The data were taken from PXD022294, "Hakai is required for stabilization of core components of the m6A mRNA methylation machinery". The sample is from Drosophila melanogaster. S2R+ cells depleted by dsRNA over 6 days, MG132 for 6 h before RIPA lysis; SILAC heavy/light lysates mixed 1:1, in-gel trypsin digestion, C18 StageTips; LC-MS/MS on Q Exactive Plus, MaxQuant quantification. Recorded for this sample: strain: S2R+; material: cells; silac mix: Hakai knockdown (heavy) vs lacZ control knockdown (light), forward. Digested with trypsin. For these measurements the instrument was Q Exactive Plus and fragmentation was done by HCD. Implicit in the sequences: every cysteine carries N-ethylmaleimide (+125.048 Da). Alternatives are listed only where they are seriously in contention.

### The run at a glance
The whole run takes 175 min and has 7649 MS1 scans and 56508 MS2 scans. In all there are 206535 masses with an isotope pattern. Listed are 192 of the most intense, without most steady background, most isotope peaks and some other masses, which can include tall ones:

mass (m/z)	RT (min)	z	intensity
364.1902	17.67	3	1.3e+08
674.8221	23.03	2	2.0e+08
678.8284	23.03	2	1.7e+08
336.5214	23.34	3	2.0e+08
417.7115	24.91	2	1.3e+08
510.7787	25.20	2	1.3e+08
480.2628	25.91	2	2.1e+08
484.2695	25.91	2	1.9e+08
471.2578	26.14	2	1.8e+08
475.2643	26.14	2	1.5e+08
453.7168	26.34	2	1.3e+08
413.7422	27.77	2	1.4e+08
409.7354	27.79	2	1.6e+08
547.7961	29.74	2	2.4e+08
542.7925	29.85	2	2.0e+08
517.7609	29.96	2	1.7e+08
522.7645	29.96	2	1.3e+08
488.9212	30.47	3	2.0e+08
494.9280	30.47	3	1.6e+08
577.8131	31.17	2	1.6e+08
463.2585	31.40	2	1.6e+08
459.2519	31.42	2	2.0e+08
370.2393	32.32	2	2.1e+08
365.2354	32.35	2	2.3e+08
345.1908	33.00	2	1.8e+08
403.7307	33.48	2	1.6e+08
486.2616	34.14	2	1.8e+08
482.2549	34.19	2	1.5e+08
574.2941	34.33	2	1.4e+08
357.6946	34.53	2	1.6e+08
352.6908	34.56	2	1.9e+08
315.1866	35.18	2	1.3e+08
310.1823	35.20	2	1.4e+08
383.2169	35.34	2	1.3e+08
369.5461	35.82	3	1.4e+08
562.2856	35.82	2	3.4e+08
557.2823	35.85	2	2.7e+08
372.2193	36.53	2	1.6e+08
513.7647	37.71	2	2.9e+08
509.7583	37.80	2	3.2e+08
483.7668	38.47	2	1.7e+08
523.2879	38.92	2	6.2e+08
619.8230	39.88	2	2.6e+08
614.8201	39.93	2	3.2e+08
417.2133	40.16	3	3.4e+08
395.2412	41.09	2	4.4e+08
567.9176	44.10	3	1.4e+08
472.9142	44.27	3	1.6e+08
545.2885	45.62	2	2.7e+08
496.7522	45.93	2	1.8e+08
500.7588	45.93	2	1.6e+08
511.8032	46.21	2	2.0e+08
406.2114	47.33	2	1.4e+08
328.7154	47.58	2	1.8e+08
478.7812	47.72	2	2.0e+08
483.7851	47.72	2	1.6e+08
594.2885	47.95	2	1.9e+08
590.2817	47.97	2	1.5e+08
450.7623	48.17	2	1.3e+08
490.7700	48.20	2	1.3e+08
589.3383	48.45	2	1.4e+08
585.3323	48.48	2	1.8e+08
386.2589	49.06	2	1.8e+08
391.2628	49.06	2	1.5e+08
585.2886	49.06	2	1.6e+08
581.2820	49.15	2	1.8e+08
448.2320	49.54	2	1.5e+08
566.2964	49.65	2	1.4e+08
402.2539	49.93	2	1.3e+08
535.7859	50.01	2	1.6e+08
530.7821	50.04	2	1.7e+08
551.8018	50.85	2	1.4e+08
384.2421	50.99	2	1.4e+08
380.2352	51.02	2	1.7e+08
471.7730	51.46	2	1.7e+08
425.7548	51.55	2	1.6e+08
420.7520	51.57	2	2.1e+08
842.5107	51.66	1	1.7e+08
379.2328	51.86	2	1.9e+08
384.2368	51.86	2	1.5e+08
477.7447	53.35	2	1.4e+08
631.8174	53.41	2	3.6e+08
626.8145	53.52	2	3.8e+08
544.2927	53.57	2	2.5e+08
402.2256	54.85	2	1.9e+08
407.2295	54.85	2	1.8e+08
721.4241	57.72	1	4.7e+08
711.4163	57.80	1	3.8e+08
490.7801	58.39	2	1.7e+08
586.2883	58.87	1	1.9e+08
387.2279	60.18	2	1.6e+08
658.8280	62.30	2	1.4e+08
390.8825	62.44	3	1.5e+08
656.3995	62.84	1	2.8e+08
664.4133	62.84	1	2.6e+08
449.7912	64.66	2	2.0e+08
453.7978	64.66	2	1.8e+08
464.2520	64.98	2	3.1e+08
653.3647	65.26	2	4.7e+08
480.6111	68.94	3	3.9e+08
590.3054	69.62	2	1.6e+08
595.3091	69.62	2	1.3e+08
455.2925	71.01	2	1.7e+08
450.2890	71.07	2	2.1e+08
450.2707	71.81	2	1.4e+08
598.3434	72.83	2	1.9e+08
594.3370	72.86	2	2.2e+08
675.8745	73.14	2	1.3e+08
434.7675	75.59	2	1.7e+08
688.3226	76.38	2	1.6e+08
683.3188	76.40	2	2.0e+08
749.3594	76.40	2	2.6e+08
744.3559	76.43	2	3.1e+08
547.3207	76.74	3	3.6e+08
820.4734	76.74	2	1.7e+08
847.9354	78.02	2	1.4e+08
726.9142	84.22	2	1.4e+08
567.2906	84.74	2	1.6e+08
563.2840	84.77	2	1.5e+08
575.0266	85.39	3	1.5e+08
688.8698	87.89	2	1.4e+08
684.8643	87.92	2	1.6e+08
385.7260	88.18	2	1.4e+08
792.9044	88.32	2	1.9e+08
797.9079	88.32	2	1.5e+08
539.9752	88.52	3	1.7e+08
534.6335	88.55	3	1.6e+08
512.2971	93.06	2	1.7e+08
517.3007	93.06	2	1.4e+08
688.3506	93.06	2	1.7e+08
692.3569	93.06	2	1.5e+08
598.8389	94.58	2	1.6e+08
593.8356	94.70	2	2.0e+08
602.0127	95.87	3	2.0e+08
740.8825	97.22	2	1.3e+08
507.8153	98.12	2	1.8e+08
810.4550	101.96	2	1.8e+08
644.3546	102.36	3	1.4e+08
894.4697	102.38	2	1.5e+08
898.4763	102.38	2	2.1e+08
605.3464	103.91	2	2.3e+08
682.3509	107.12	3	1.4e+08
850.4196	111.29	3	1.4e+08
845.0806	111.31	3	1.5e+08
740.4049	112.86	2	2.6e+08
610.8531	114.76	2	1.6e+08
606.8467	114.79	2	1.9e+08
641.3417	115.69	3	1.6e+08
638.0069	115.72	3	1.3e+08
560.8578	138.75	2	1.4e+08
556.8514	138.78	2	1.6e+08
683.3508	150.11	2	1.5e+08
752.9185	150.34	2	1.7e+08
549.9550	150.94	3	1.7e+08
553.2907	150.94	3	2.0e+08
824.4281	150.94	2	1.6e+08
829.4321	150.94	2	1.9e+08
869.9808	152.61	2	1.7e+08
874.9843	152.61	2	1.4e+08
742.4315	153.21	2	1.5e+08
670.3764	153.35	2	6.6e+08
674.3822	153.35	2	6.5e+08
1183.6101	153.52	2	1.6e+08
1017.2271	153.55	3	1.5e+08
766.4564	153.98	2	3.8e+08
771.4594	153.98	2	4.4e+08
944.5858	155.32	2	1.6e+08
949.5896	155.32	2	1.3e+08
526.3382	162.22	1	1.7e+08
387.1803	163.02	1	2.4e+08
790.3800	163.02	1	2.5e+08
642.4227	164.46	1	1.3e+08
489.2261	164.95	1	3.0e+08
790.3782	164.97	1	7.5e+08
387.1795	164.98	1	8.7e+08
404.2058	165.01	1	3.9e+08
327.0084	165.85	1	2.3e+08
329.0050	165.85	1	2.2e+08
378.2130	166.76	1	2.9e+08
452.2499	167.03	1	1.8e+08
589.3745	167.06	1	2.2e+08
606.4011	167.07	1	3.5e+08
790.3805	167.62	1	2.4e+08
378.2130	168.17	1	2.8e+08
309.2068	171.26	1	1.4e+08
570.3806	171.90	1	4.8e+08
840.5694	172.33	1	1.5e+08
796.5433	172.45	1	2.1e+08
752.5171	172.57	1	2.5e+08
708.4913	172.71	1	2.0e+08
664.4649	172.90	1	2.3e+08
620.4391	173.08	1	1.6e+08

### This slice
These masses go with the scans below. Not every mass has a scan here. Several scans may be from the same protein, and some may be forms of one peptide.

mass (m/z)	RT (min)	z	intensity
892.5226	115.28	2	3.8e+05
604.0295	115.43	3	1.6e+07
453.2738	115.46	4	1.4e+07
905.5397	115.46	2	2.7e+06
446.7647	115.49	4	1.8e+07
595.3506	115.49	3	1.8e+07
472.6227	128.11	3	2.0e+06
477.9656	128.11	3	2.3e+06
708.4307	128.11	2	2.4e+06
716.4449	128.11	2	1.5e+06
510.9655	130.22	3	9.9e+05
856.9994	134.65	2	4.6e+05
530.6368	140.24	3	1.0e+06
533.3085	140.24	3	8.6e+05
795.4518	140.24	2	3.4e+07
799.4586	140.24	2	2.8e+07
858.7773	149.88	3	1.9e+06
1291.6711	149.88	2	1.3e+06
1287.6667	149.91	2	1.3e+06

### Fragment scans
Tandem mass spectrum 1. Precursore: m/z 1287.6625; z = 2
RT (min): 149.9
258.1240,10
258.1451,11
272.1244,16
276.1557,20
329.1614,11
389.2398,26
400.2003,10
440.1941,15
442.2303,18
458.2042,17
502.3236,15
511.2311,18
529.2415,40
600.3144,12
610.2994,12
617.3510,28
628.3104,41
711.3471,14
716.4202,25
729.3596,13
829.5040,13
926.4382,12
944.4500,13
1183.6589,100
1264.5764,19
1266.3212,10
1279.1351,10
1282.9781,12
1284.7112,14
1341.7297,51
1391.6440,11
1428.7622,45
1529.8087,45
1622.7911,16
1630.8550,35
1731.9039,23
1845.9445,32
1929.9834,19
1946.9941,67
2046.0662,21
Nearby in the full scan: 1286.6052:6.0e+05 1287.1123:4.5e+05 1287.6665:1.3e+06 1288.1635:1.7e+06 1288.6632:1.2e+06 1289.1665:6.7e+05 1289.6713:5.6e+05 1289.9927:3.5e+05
Plausible peptides:
  EAAWAVTNTTTSGTPEQIVDLIEK (good)
Protein: Importin subunit alpha (Pen, P52295)
Peak identities: y2 (276.1557); y3 (389.2398); y4 (502.3236); y5 (617.3510); y6 (716.4202); y7 (829.5040); y10 (1183.6589); y11 (1284.7112); y12 (1341.7297); y13 (1428.7622); y14 (1529.8087); y15 (1630.8550); y16 (1731.9039); y17 (1845.9445); y18 (1946.9941); y19 (2046.0662); b3 (272.1244); b4 (458.2042); b5 (529.2415); b6 (628.3104); b7 (729.3596); b9 (944.4500); b14 (1391.6440); y2-H2O (258.1451); y18-NH3 (1929.9834); b4-H2O (440.1941); b5-H2O (511.2311); b6-H2O (610.2994); b7-H2O (711.3471); b9-H2O (926.4382); a6 (600.3144); precursor-NH3++ (1279.1351); internal AW (258.1240); internal AAW (329.1614); internal AAWA (400.2003)

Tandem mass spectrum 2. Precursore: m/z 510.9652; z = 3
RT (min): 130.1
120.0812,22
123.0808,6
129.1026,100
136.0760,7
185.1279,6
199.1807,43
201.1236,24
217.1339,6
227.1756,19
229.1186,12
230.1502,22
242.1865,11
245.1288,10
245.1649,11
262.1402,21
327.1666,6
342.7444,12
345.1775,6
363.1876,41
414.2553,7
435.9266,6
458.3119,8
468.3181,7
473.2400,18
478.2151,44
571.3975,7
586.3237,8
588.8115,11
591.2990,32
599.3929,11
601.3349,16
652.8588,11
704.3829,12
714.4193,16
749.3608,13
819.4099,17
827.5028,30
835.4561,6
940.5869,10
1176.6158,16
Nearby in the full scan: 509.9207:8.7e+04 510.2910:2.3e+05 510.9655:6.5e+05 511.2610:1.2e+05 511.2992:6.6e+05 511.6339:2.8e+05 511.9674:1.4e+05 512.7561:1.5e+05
Plausible peptides:
  ILKPFIDLLDTKD (firm)
Protein: Importin subunit alpha (Pen, P52295)
Peak identities: y2 (262.1402); y3 (363.1876); y4 (478.2151); y5 (591.2990); y6 (704.3829); y7 (819.4099); y10 (1176.6158); y10++ (588.8115); y11++ (652.8588); b2 (227.1756); b5 (599.3929); b7 (827.5028); b7++ (414.2553); b8 (940.5869); y3-H2O (345.1775); a2 (199.1807); a5 (571.3975); internal ID-CO (201.1236); internal PF-CO (217.1339); internal ID (229.1186); internal TK (230.1502); internal LK (242.1865); internal PF (245.1288); internal PFID (473.2400); internal PFIDL (586.3237); imm F (120.0812)

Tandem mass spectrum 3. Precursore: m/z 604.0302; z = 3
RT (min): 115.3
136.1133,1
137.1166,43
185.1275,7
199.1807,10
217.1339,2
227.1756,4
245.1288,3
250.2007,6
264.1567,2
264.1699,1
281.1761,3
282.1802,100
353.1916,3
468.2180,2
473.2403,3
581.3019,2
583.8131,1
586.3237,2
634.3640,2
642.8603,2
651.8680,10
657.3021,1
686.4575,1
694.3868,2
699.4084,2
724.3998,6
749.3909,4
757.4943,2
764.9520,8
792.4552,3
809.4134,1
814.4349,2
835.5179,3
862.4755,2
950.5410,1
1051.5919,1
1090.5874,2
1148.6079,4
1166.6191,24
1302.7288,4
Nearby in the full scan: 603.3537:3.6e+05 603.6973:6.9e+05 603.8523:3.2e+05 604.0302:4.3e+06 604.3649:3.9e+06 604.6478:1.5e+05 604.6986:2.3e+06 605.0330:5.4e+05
Plausible peptides:
  ILK[+8.0142]PFIDLLDTK[+8.0142]DPR[+10.0083] (firm)
Protein: Importin subunit alpha (Pen, P52295)
Peak identities: y1 (185.1275); y2 (282.1802); y5 (634.3640); y6 (749.3909); y7 (862.4755); y9 (1090.5874); y12++ (724.3998); y13++ (792.4552); b2 (227.1756); b7 (835.5179); b13++ (764.9520); y2-H2O (264.1699); a2 (199.1807); internal PF-CO (217.1339); internal PF (245.1288); internal LK[+8.0142] (250.2007); internal DTK[+8.0142] (353.1916); internal DTK[+8.0142]D (468.2180); internal PFID (473.2403); internal PFIDL (586.3237); internal PFIDLL (699.4084)

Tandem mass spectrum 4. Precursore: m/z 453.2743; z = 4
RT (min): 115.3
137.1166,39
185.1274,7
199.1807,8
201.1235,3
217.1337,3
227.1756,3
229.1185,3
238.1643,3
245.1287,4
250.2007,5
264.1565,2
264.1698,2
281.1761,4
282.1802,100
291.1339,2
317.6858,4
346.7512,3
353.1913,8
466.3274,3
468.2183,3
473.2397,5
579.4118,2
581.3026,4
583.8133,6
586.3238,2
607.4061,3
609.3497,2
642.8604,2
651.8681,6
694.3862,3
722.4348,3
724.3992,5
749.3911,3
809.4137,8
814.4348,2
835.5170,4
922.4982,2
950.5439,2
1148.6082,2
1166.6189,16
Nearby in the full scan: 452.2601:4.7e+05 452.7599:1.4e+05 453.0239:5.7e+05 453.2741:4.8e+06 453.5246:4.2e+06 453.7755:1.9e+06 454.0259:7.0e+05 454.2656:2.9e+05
Same neutral mass as scan 3, in a different charge state and at about the same time. The peaks in common include that scan's b2, b7, y1, y2, y6 and y12++.
Plausible peptides:
  ILK[+8.0142]PFIDLLDTK[+8.0142]DPR[+10.0083] (firm)
Protein: Importin subunit alpha (Pen, P52295)
Peak identities: y1 (185.1274); y2 (282.1802); y5++ (317.6858); y6 (749.3911); y12++ (724.3992); b2 (227.1756); b5 (607.4061); b7 (835.5170); y2-H2O (264.1698); a2 (199.1807); a5 (579.4118); internal ID-CO (201.1235); internal PF-CO (217.1337); internal ID (229.1185); internal TK[+8.0142] (238.1643); internal PF (245.1287); internal LK[+8.0142] (250.2007); internal DTK[+8.0142] (353.1913); internal DTK[+8.0142]D (468.2183); internal PFID (473.2397); internal PFIDL (586.3238)

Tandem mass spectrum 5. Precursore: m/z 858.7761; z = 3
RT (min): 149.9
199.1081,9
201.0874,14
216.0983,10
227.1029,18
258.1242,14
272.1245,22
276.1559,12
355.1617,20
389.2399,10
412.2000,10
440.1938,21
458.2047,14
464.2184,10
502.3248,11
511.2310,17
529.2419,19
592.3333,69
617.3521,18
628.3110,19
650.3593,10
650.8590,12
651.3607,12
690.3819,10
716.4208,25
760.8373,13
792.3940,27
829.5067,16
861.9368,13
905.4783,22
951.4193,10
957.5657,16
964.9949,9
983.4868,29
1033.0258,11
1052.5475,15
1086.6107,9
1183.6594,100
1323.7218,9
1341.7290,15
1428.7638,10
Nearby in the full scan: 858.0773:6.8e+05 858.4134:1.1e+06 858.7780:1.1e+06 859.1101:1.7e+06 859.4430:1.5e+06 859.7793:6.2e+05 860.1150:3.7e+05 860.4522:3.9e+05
The same neutral mass as scan 1, in a different charge state and at about the same time. Shared peaks include scan 1's y3, y4, y5, y6, y7, y10, y12 and y13.
Plausible peptides:
  EAAWAVTNTTTSGTPEQIVDLIEK (firm)
Protein: Importin subunit alpha (Pen, P52295)
Peak identities: y2 (276.1559); y3 (389.2399); y4 (502.3248); y5 (617.3521); y6 (716.4208); y7 (829.5067); y8 (957.5657); y9 (1086.6107); y10 (1183.6594); y10++ (592.3333); y12 (1341.7290); y13 (1428.7638); b2 (201.0874); b3 (272.1245); b4 (458.2047); b5 (529.2419); b6 (628.3110); y12-H2O (1323.7218); y18-H2O++ (964.9949); b4-H2O (440.1938); b5-H2O (511.2310); internal TP (199.1081); internal TN (216.0983); internal PE (227.1029); internal AW (258.1242); internal PEQ (355.1617)

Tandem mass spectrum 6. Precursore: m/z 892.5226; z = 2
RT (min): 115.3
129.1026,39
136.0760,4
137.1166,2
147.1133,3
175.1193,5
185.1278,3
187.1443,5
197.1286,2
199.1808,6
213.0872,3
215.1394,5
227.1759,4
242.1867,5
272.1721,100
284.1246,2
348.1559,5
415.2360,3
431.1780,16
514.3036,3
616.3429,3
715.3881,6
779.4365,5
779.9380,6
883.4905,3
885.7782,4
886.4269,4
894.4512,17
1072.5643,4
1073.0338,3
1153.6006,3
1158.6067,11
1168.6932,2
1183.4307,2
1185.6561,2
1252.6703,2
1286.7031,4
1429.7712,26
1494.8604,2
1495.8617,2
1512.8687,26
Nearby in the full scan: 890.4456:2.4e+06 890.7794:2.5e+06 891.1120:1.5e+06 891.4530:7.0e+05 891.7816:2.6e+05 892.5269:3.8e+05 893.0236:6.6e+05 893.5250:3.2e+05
Against scan 2, this peptide measures about 253.16 Da heavier. Shared peaks include that scan's b2. Shifted by that mass, divided by the ion's charge: that scan's y3 to 616.3429 (y5 here), y7 to 1072.5643 (y9 here), y10 to 1429.7712 (y12 here), y10++ to 715.3881 (y12++ here), y11++ to 779.4365 (y13++ here).
Plausible peptides:
  ILKPFIDLLDTKDPR (firm)
Protein: Importin subunit alpha (Pen, P52295)
Peak identities: y1 (175.1193); y2 (272.1721); y5 (616.3429); y9 (1072.5643); y10 (1185.6561); y12 (1429.7712); y12++ (715.3881); y13++ (779.4365); b2 (227.1759); b10 (1168.6932); b13 (1512.8687); b13-H2O (1494.8604); a2 (199.1808); internal DP (213.0872); internal LK (242.1867); y13++ iso1 (779.9380); b13-H2O iso1 (1495.8617)

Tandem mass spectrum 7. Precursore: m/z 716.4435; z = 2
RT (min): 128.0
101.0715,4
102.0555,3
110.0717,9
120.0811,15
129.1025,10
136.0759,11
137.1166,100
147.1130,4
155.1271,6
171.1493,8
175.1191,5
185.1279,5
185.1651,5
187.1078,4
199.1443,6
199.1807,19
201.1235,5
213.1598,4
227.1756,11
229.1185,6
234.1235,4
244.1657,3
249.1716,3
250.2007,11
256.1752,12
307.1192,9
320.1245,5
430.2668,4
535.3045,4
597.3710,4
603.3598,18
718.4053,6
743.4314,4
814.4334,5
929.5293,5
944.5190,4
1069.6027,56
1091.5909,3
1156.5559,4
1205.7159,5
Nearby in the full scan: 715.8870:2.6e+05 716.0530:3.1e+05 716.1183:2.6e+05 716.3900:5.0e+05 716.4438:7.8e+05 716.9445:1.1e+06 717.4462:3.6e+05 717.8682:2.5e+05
Compared with scan 3, this peptide measures about 378.20 Da lighter. Recurring here: scan 3's b2. Moved by the same mass, divided by the ion's charge: scan 3's y5 to 256.1752 (y2 here), y12++ to 535.3045 (y9++ here), y13++ to 603.3598 (y10++ here).
Plausible peptides:
  ILK[+8.0142]PFIDLLDTK[+8.0142] (tentative)
Protein: Importin subunit alpha (Pen, P52295), if the peptide is right
Peak identities: y1 (155.1271); y2 (256.1752); y5 (597.3710); y9 (1069.6027); y9++ (535.3045); y10 (1205.7159); y10++ (603.3598); b2 (227.1756); y1-H2O (137.1166); a2 (199.1807); imm F (120.0811)

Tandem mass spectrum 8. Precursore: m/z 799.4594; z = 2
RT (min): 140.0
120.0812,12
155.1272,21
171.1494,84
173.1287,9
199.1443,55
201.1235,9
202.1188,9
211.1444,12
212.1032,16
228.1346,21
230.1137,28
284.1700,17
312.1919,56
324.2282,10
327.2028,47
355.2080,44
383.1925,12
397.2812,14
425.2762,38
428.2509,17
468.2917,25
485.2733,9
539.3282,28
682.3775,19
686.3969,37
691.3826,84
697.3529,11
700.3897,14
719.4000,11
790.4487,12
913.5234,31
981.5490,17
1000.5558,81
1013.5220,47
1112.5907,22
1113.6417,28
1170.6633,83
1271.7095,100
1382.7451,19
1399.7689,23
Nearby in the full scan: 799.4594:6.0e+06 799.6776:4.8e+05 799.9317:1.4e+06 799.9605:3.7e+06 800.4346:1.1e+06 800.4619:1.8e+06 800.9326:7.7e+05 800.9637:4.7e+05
Plausible peptides:
  VVQTGLSNLFALAEK[+8.0142] (firm)
Protein: Importin subunit alpha (Pen, P52295)
Peak identities: y1 (155.1272); y2 (284.1700); y3 (355.2080); y4 (468.2917); y5 (539.3282); y6 (686.3969); y8 (913.5234); y9 (1000.5558); y10 (1113.6417); y11 (1170.6633); y12 (1271.7095); y13 (1399.7689); y13++ (700.3897); b2 (199.1443); b3 (327.2028); b4 (428.2509); b5 (485.2733); y13-NH3 (1382.7451); y13-H2O++ (691.3826); a2 (171.1494); precursor-H2O++ (790.4487); internal LS-CO (173.1287); internal LS (201.1235); internal QT-CO (202.1188); internal QT-H2O (212.1032); internal VQ (228.1346); internal QT (230.1137); imm F (120.0812)

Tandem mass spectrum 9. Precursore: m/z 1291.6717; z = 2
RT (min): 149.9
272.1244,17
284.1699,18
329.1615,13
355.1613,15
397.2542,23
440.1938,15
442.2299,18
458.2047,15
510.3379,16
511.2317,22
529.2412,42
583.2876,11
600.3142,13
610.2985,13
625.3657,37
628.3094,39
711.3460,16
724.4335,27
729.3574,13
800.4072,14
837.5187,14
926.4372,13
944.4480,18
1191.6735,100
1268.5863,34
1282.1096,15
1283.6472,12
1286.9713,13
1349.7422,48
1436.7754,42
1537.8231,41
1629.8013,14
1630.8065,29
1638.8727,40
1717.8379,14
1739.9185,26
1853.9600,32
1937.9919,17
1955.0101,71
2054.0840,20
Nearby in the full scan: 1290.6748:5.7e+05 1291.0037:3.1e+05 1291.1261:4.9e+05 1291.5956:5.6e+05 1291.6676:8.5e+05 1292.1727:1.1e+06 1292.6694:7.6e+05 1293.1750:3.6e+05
Against scan 1, this peptide measures about 8.02 Da heavier. Recurring here: that scan's b3, b4, b5, b6, b7 and b9. Shifted by that mass: that scan's y2 to 284.1699, y3 to 397.2542, y4 to 510.3379, y5 to 625.3657, y6 to 724.4335.
Plausible peptides:
  EAAWAVTNTTTSGTPEQIVDLIEK[+8.0142] (good)
Protein: Importin subunit alpha (Pen, P52295)
Peak identities: y2 (284.1699); y3 (397.2542); y4 (510.3379); y5 (625.3657); y6 (724.4335); y7 (837.5187); y10 (1191.6735); y12 (1349.7422); y13 (1436.7754); y14 (1537.8231); y15 (1638.8727); y16 (1739.9185); y17 (1853.9600); y18 (1955.0101); y19 (2054.0840); b3 (272.1244); b4 (458.2047); b5 (529.2412); b6 (628.3094); b7 (729.3574); b9 (944.4480); y18-NH3 (1937.9919); b4-H2O (440.1938); b5-H2O (511.2317); b6-H2O (610.2985); b7-H2O (711.3460); b9-H2O (926.4372); a6 (600.3142); internal AAW (329.1615); internal PEQ (355.1613)

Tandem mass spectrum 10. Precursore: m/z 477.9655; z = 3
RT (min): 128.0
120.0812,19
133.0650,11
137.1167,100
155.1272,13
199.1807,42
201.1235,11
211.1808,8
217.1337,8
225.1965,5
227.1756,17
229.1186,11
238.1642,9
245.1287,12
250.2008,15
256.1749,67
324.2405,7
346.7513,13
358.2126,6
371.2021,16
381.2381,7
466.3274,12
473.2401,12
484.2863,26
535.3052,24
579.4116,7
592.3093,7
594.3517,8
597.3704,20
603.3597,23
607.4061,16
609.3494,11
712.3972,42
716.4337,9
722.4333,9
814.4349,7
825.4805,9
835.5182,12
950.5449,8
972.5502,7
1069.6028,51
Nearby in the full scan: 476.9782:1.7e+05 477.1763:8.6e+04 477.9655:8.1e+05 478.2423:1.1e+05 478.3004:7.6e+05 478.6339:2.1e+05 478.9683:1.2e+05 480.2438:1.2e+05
Against scan 4, the neutral mass is about 378.19 Da lighter. Recurring here: that scan's b2, b5 and b7. Shifted by that mass, divided by the ion's charge: that scan's y6 to 371.2021 (y3 here), y12++ to 535.3052 (y9++ here).
Plausible peptides:
  ILK[+8.0142]PFIDLLDTK[+8.0142] (firm)
Protein: Importin subunit alpha (Pen, P52295)
Peak identities: y1 (155.1272); y2 (256.1749); y3 (371.2021); y4 (484.2863); y5 (597.3704); y6 (712.3972); y7 (825.4805); y8 (972.5502); y9 (1069.6028); y9++ (535.3052); y10++ (603.3597); b2 (227.1756); b5 (607.4061); b7 (835.5182); y1-H2O (137.1167); y2-H2O (238.1642); y10-H2O++ (594.3517); a2 (199.1807); a5 (579.4116); internal ID-CO (201.1235); internal PF-CO (217.1337); internal ID (229.1186); internal PF (245.1287); internal LK[+8.0142] (250.2008); internal PFI (358.2126); internal K[+8.0142]PF (381.2381); internal PFID (473.2401); imm F (120.0812)

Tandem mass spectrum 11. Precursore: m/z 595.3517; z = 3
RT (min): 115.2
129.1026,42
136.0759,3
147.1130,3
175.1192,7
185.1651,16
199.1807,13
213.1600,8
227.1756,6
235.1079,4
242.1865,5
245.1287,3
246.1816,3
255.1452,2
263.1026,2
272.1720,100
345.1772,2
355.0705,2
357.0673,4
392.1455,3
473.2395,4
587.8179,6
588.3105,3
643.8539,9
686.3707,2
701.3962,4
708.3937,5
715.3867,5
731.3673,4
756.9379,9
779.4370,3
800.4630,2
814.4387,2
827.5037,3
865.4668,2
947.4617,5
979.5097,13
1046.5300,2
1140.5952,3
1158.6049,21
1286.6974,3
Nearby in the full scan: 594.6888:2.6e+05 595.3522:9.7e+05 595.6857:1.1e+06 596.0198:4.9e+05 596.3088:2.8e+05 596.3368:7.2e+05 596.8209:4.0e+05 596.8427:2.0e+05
Same neutral mass as scan 6, in a different charge state and at about the same time. Shared peaks include scan 6's b2, y1, y2, y12++ and y13++.
Plausible peptides:
  ILKPFIDLLDTKDPR (good)
Protein: Importin subunit alpha (Pen, P52295)
Peak identities: y1 (175.1192); y2 (272.1720); y6 (731.3673); y12++ (715.3867); y13++ (779.4370); b2 (227.1756); b7 (827.5037); b13++ (756.9379); y2-NH3 (255.1452); a2 (199.1807); internal LK (242.1865); internal PF (245.1287); internal DTK (345.1772); internal PFID (473.2395)

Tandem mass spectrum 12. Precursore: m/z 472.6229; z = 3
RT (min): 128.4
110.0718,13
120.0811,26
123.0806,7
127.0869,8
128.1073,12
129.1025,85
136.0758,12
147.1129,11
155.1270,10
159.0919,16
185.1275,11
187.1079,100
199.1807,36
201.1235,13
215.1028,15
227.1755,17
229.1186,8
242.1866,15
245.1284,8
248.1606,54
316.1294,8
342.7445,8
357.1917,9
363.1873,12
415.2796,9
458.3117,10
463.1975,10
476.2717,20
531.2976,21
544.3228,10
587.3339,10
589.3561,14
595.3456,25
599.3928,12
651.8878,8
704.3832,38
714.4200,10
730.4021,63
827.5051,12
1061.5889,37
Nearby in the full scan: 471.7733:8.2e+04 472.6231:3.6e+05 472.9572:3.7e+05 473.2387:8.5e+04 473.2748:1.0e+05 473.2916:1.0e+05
Relative to scan 2, this peptide measures about 115.03 Da lighter. Recurring here: scan 2's b2, b5 and b7. Shifted by that mass: that scan's y2 to 147.1129 (y1 here), y3 to 248.1606 (y2 here), y4 to 363.1873 (y3 here), y5 to 476.2717 (y4 here), y6 to 589.3561 (y5 here).
Plausible peptides:
  ILKPFIDLLDTK (firm)
Protein: Importin subunit alpha (Pen, P52295)
Peak identities: y1 (147.1129); y2 (248.1606); y3 (363.1873); y4 (476.2717); y5 (589.3561); y6 (704.3832); y9 (1061.5889); y9++ (531.2976); y10++ (595.3456); y11++ (651.8878); b2 (227.1755); b5 (599.3928); b7 (827.5051); y1-H2O (129.1025); a2 (199.1807); internal ID-CO (201.1235); internal ID (229.1186); internal LK (242.1866); internal PF (245.1284); imm F (120.0811)

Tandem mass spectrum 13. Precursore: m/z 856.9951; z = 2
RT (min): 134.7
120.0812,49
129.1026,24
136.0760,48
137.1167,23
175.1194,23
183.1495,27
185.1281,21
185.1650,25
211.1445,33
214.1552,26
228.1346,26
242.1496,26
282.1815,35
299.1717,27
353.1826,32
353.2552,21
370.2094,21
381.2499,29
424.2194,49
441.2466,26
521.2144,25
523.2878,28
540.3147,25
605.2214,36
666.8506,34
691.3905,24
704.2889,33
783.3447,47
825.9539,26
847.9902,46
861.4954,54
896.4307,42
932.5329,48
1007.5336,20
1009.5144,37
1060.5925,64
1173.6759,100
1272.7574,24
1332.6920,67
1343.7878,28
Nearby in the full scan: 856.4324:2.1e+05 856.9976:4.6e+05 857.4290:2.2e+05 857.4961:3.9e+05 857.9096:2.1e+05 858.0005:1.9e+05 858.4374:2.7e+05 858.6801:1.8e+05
Plausible peptides:
  QIQAVIQAGIFQQLR (firm)
Protein: Importin subunit alpha (Pen, P52295)
Peak identities: y1 (175.1194); y5 (691.3905); y7 (861.4954); y8 (932.5329); y9 (1060.5925); y10 (1173.6759); y12 (1343.7878); b2 (242.1496); b3 (370.2094); b4 (441.2466); b5 (540.3147); b3-NH3 (353.1826); b4-NH3 (424.2194); b5-NH3 (523.2878); a2 (214.1552); precursor-H2O++ (847.9902); internal QAV (299.1717); imm F (120.0812)

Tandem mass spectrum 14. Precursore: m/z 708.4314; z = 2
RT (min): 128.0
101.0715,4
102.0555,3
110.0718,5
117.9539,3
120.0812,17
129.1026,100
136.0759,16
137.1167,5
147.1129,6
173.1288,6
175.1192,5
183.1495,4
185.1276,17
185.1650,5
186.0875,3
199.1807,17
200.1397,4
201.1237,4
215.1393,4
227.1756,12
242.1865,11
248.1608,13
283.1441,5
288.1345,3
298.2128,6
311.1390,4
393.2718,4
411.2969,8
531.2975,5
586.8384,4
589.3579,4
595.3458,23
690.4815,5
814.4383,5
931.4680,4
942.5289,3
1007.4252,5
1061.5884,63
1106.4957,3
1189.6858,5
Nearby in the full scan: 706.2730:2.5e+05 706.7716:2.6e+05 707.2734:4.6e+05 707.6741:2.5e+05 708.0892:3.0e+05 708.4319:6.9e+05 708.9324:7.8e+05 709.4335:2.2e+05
The same neutral mass as scan 12, in a different charge state and at about the same time. Shared peaks include that scan's b2, y1, y2, y5, y9, y9++ and y10++.
Plausible peptides:
  ILKPFIDLLDTK (good)
Protein: Importin subunit alpha (Pen, P52295)
Peak identities: y1 (147.1129); y2 (248.1608); y5 (589.3579); y9 (1061.5884); y9++ (531.2975); y10 (1189.6858); y10++ (595.3458); b2 (227.1756); y1-H2O (129.1026); y10-NH3++ (586.8384); a2 (199.1807); imm F (120.0812)

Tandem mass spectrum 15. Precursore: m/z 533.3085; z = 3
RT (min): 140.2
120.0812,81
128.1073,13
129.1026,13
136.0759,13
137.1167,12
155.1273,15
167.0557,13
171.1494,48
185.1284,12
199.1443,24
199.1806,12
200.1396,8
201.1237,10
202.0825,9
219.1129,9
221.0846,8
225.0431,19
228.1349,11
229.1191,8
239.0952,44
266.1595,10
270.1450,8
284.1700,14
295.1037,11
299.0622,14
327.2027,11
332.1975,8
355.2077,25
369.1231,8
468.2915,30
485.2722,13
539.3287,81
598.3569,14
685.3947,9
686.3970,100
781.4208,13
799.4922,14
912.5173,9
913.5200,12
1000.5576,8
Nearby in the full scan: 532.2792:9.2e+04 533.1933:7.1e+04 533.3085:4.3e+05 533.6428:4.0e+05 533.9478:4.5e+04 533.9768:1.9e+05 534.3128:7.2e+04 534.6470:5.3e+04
The same neutral mass as scan 8, in a different charge state and at about the same time. Recurring here: that scan's y1, y2, y3, y4, y5, y6, y8 and y9.
Plausible peptides:
  VVQTGLSNLFALAEK[+8.0142] (firm)
Protein: Importin subunit alpha (Pen, P52295)
Peak identities: y1 (155.1273); y2 (284.1700); y3 (355.2077); y4 (468.2915); y5 (539.3287); y6 (686.3970); y8 (913.5200); y9 (1000.5576); b2 (199.1443); b3 (327.2027); b5 (485.2722); b6 (598.3569); b7 (685.3947); b9 (912.5173); y1-H2O (137.1167); y2-H2O (266.1595); b8-H2O (781.4208); a2 (171.1494); internal AL (185.1284); internal VQ-CO (200.1396); internal LS (201.1237); internal SN (202.0825); internal FA (219.1129); internal VQ (228.1349); internal LFA (332.1975); imm F (120.0812)

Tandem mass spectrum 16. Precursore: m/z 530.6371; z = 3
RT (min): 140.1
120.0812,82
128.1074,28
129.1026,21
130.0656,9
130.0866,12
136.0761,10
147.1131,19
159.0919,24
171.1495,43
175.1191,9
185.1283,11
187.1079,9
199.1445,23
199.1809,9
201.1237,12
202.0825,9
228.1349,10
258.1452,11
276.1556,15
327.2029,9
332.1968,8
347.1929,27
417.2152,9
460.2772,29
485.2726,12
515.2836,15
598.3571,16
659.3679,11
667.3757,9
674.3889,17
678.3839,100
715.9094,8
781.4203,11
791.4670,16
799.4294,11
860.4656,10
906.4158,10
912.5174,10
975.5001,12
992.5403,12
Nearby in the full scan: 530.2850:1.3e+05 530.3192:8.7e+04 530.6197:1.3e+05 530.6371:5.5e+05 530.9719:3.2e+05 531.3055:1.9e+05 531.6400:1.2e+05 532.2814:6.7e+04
Against scan 15, this peptide measures about 8.01 Da lighter. Recurring here: that scan's b2, b3, b5, b6 and b9. Shifted by that mass: scan 15's y1 to 147.1131, y2 to 276.1556, y3 to 347.1929, y4 to 460.2772, y6 to 678.3839.
Plausible peptides:
  VVQTGLSNLFALAEK (firm)
Protein: Importin subunit alpha (Pen, P52295)
Peak identities: y1 (147.1131); y2 (276.1556); y3 (347.1929); y4 (460.2772); y6 (678.3839); y7 (791.4670); y9 (992.5403); b2 (199.1445); b3 (327.2029); b5 (485.2726); b6 (598.3571); b8 (799.4294); b9 (912.5174); y1-H2O (129.1026); y1-NH3 (130.0866); y2-H2O (258.1452); b7-H2O (667.3757); b8-H2O (781.4203); a2 (171.1495); internal AL (185.1283); internal LS (201.1237); internal SN (202.0825); internal VQ (228.1349); internal LFA (332.1968); imm F (120.0812)
Probably mixed in: DKLSAVDWDLWLK, 3+, precursor 530.29. Ions: b5 (515.2836); y5 (674.3889); y6 (860.4656); y7 (975.5001)

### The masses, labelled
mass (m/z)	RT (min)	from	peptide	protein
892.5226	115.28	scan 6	ILKPFIDLLDTKDPR	Pen
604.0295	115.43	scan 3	ILK[+8.0142]PFIDLLDTK[+8.0142]DPR[+10.0083]	Pen
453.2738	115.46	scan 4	ILK[+8.0142]PFIDLLDTK[+8.0142]DPR[+10.0083]	Pen
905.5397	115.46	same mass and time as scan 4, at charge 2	ILK[+8.0142]PFIDLLDTK[+8.0142]DPR[+10.0083]	Pen
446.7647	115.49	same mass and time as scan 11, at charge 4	ILKPFIDLLDTKDPR	Pen
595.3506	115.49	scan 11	ILKPFIDLLDTKDPR	Pen
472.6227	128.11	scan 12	ILKPFIDLLDTK	Pen
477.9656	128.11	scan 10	ILK[+8.0142]PFIDLLDTK[+8.0142]	Pen
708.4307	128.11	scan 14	ILKPFIDLLDTK	Pen
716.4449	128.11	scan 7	ILK[+8.0142]PFIDLLDTK[+8.0142] (uncertain)	Pen, if the peptide is right
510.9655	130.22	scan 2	ILKPFIDLLDTKD	Pen
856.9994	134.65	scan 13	QIQAVIQAGIFQQLR	Pen
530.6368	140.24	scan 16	VVQTGLSNLFALAEK	Pen
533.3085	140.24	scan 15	VVQTGLSNLFALAEK[+8.0142]	Pen
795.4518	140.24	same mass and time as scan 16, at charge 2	VVQTGLSNLFALAEK	Pen
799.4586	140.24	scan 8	VVQTGLSNLFALAEK[+8.0142]	Pen
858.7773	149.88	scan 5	EAAWAVTNTTTSGTPEQIVDLIEK	Pen
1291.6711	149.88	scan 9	EAAWAVTNTTTSGTPEQIVDLIEK[+8.0142]	Pen
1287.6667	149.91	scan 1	EAAWAVTNTTTSGTPEQIVDLIEK	Pen

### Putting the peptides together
- Scans 1, 2, 3, 4, 5, 6, 8, 9, 10, 11, 12, 13, 14, 15 and 16: 6 peptides of Importin subunit alpha (Pen, P52295). These scans cover residues 358-372, 385-408, 411-425 and 429-443 of its 522 residues. Scan 7 may belong here too.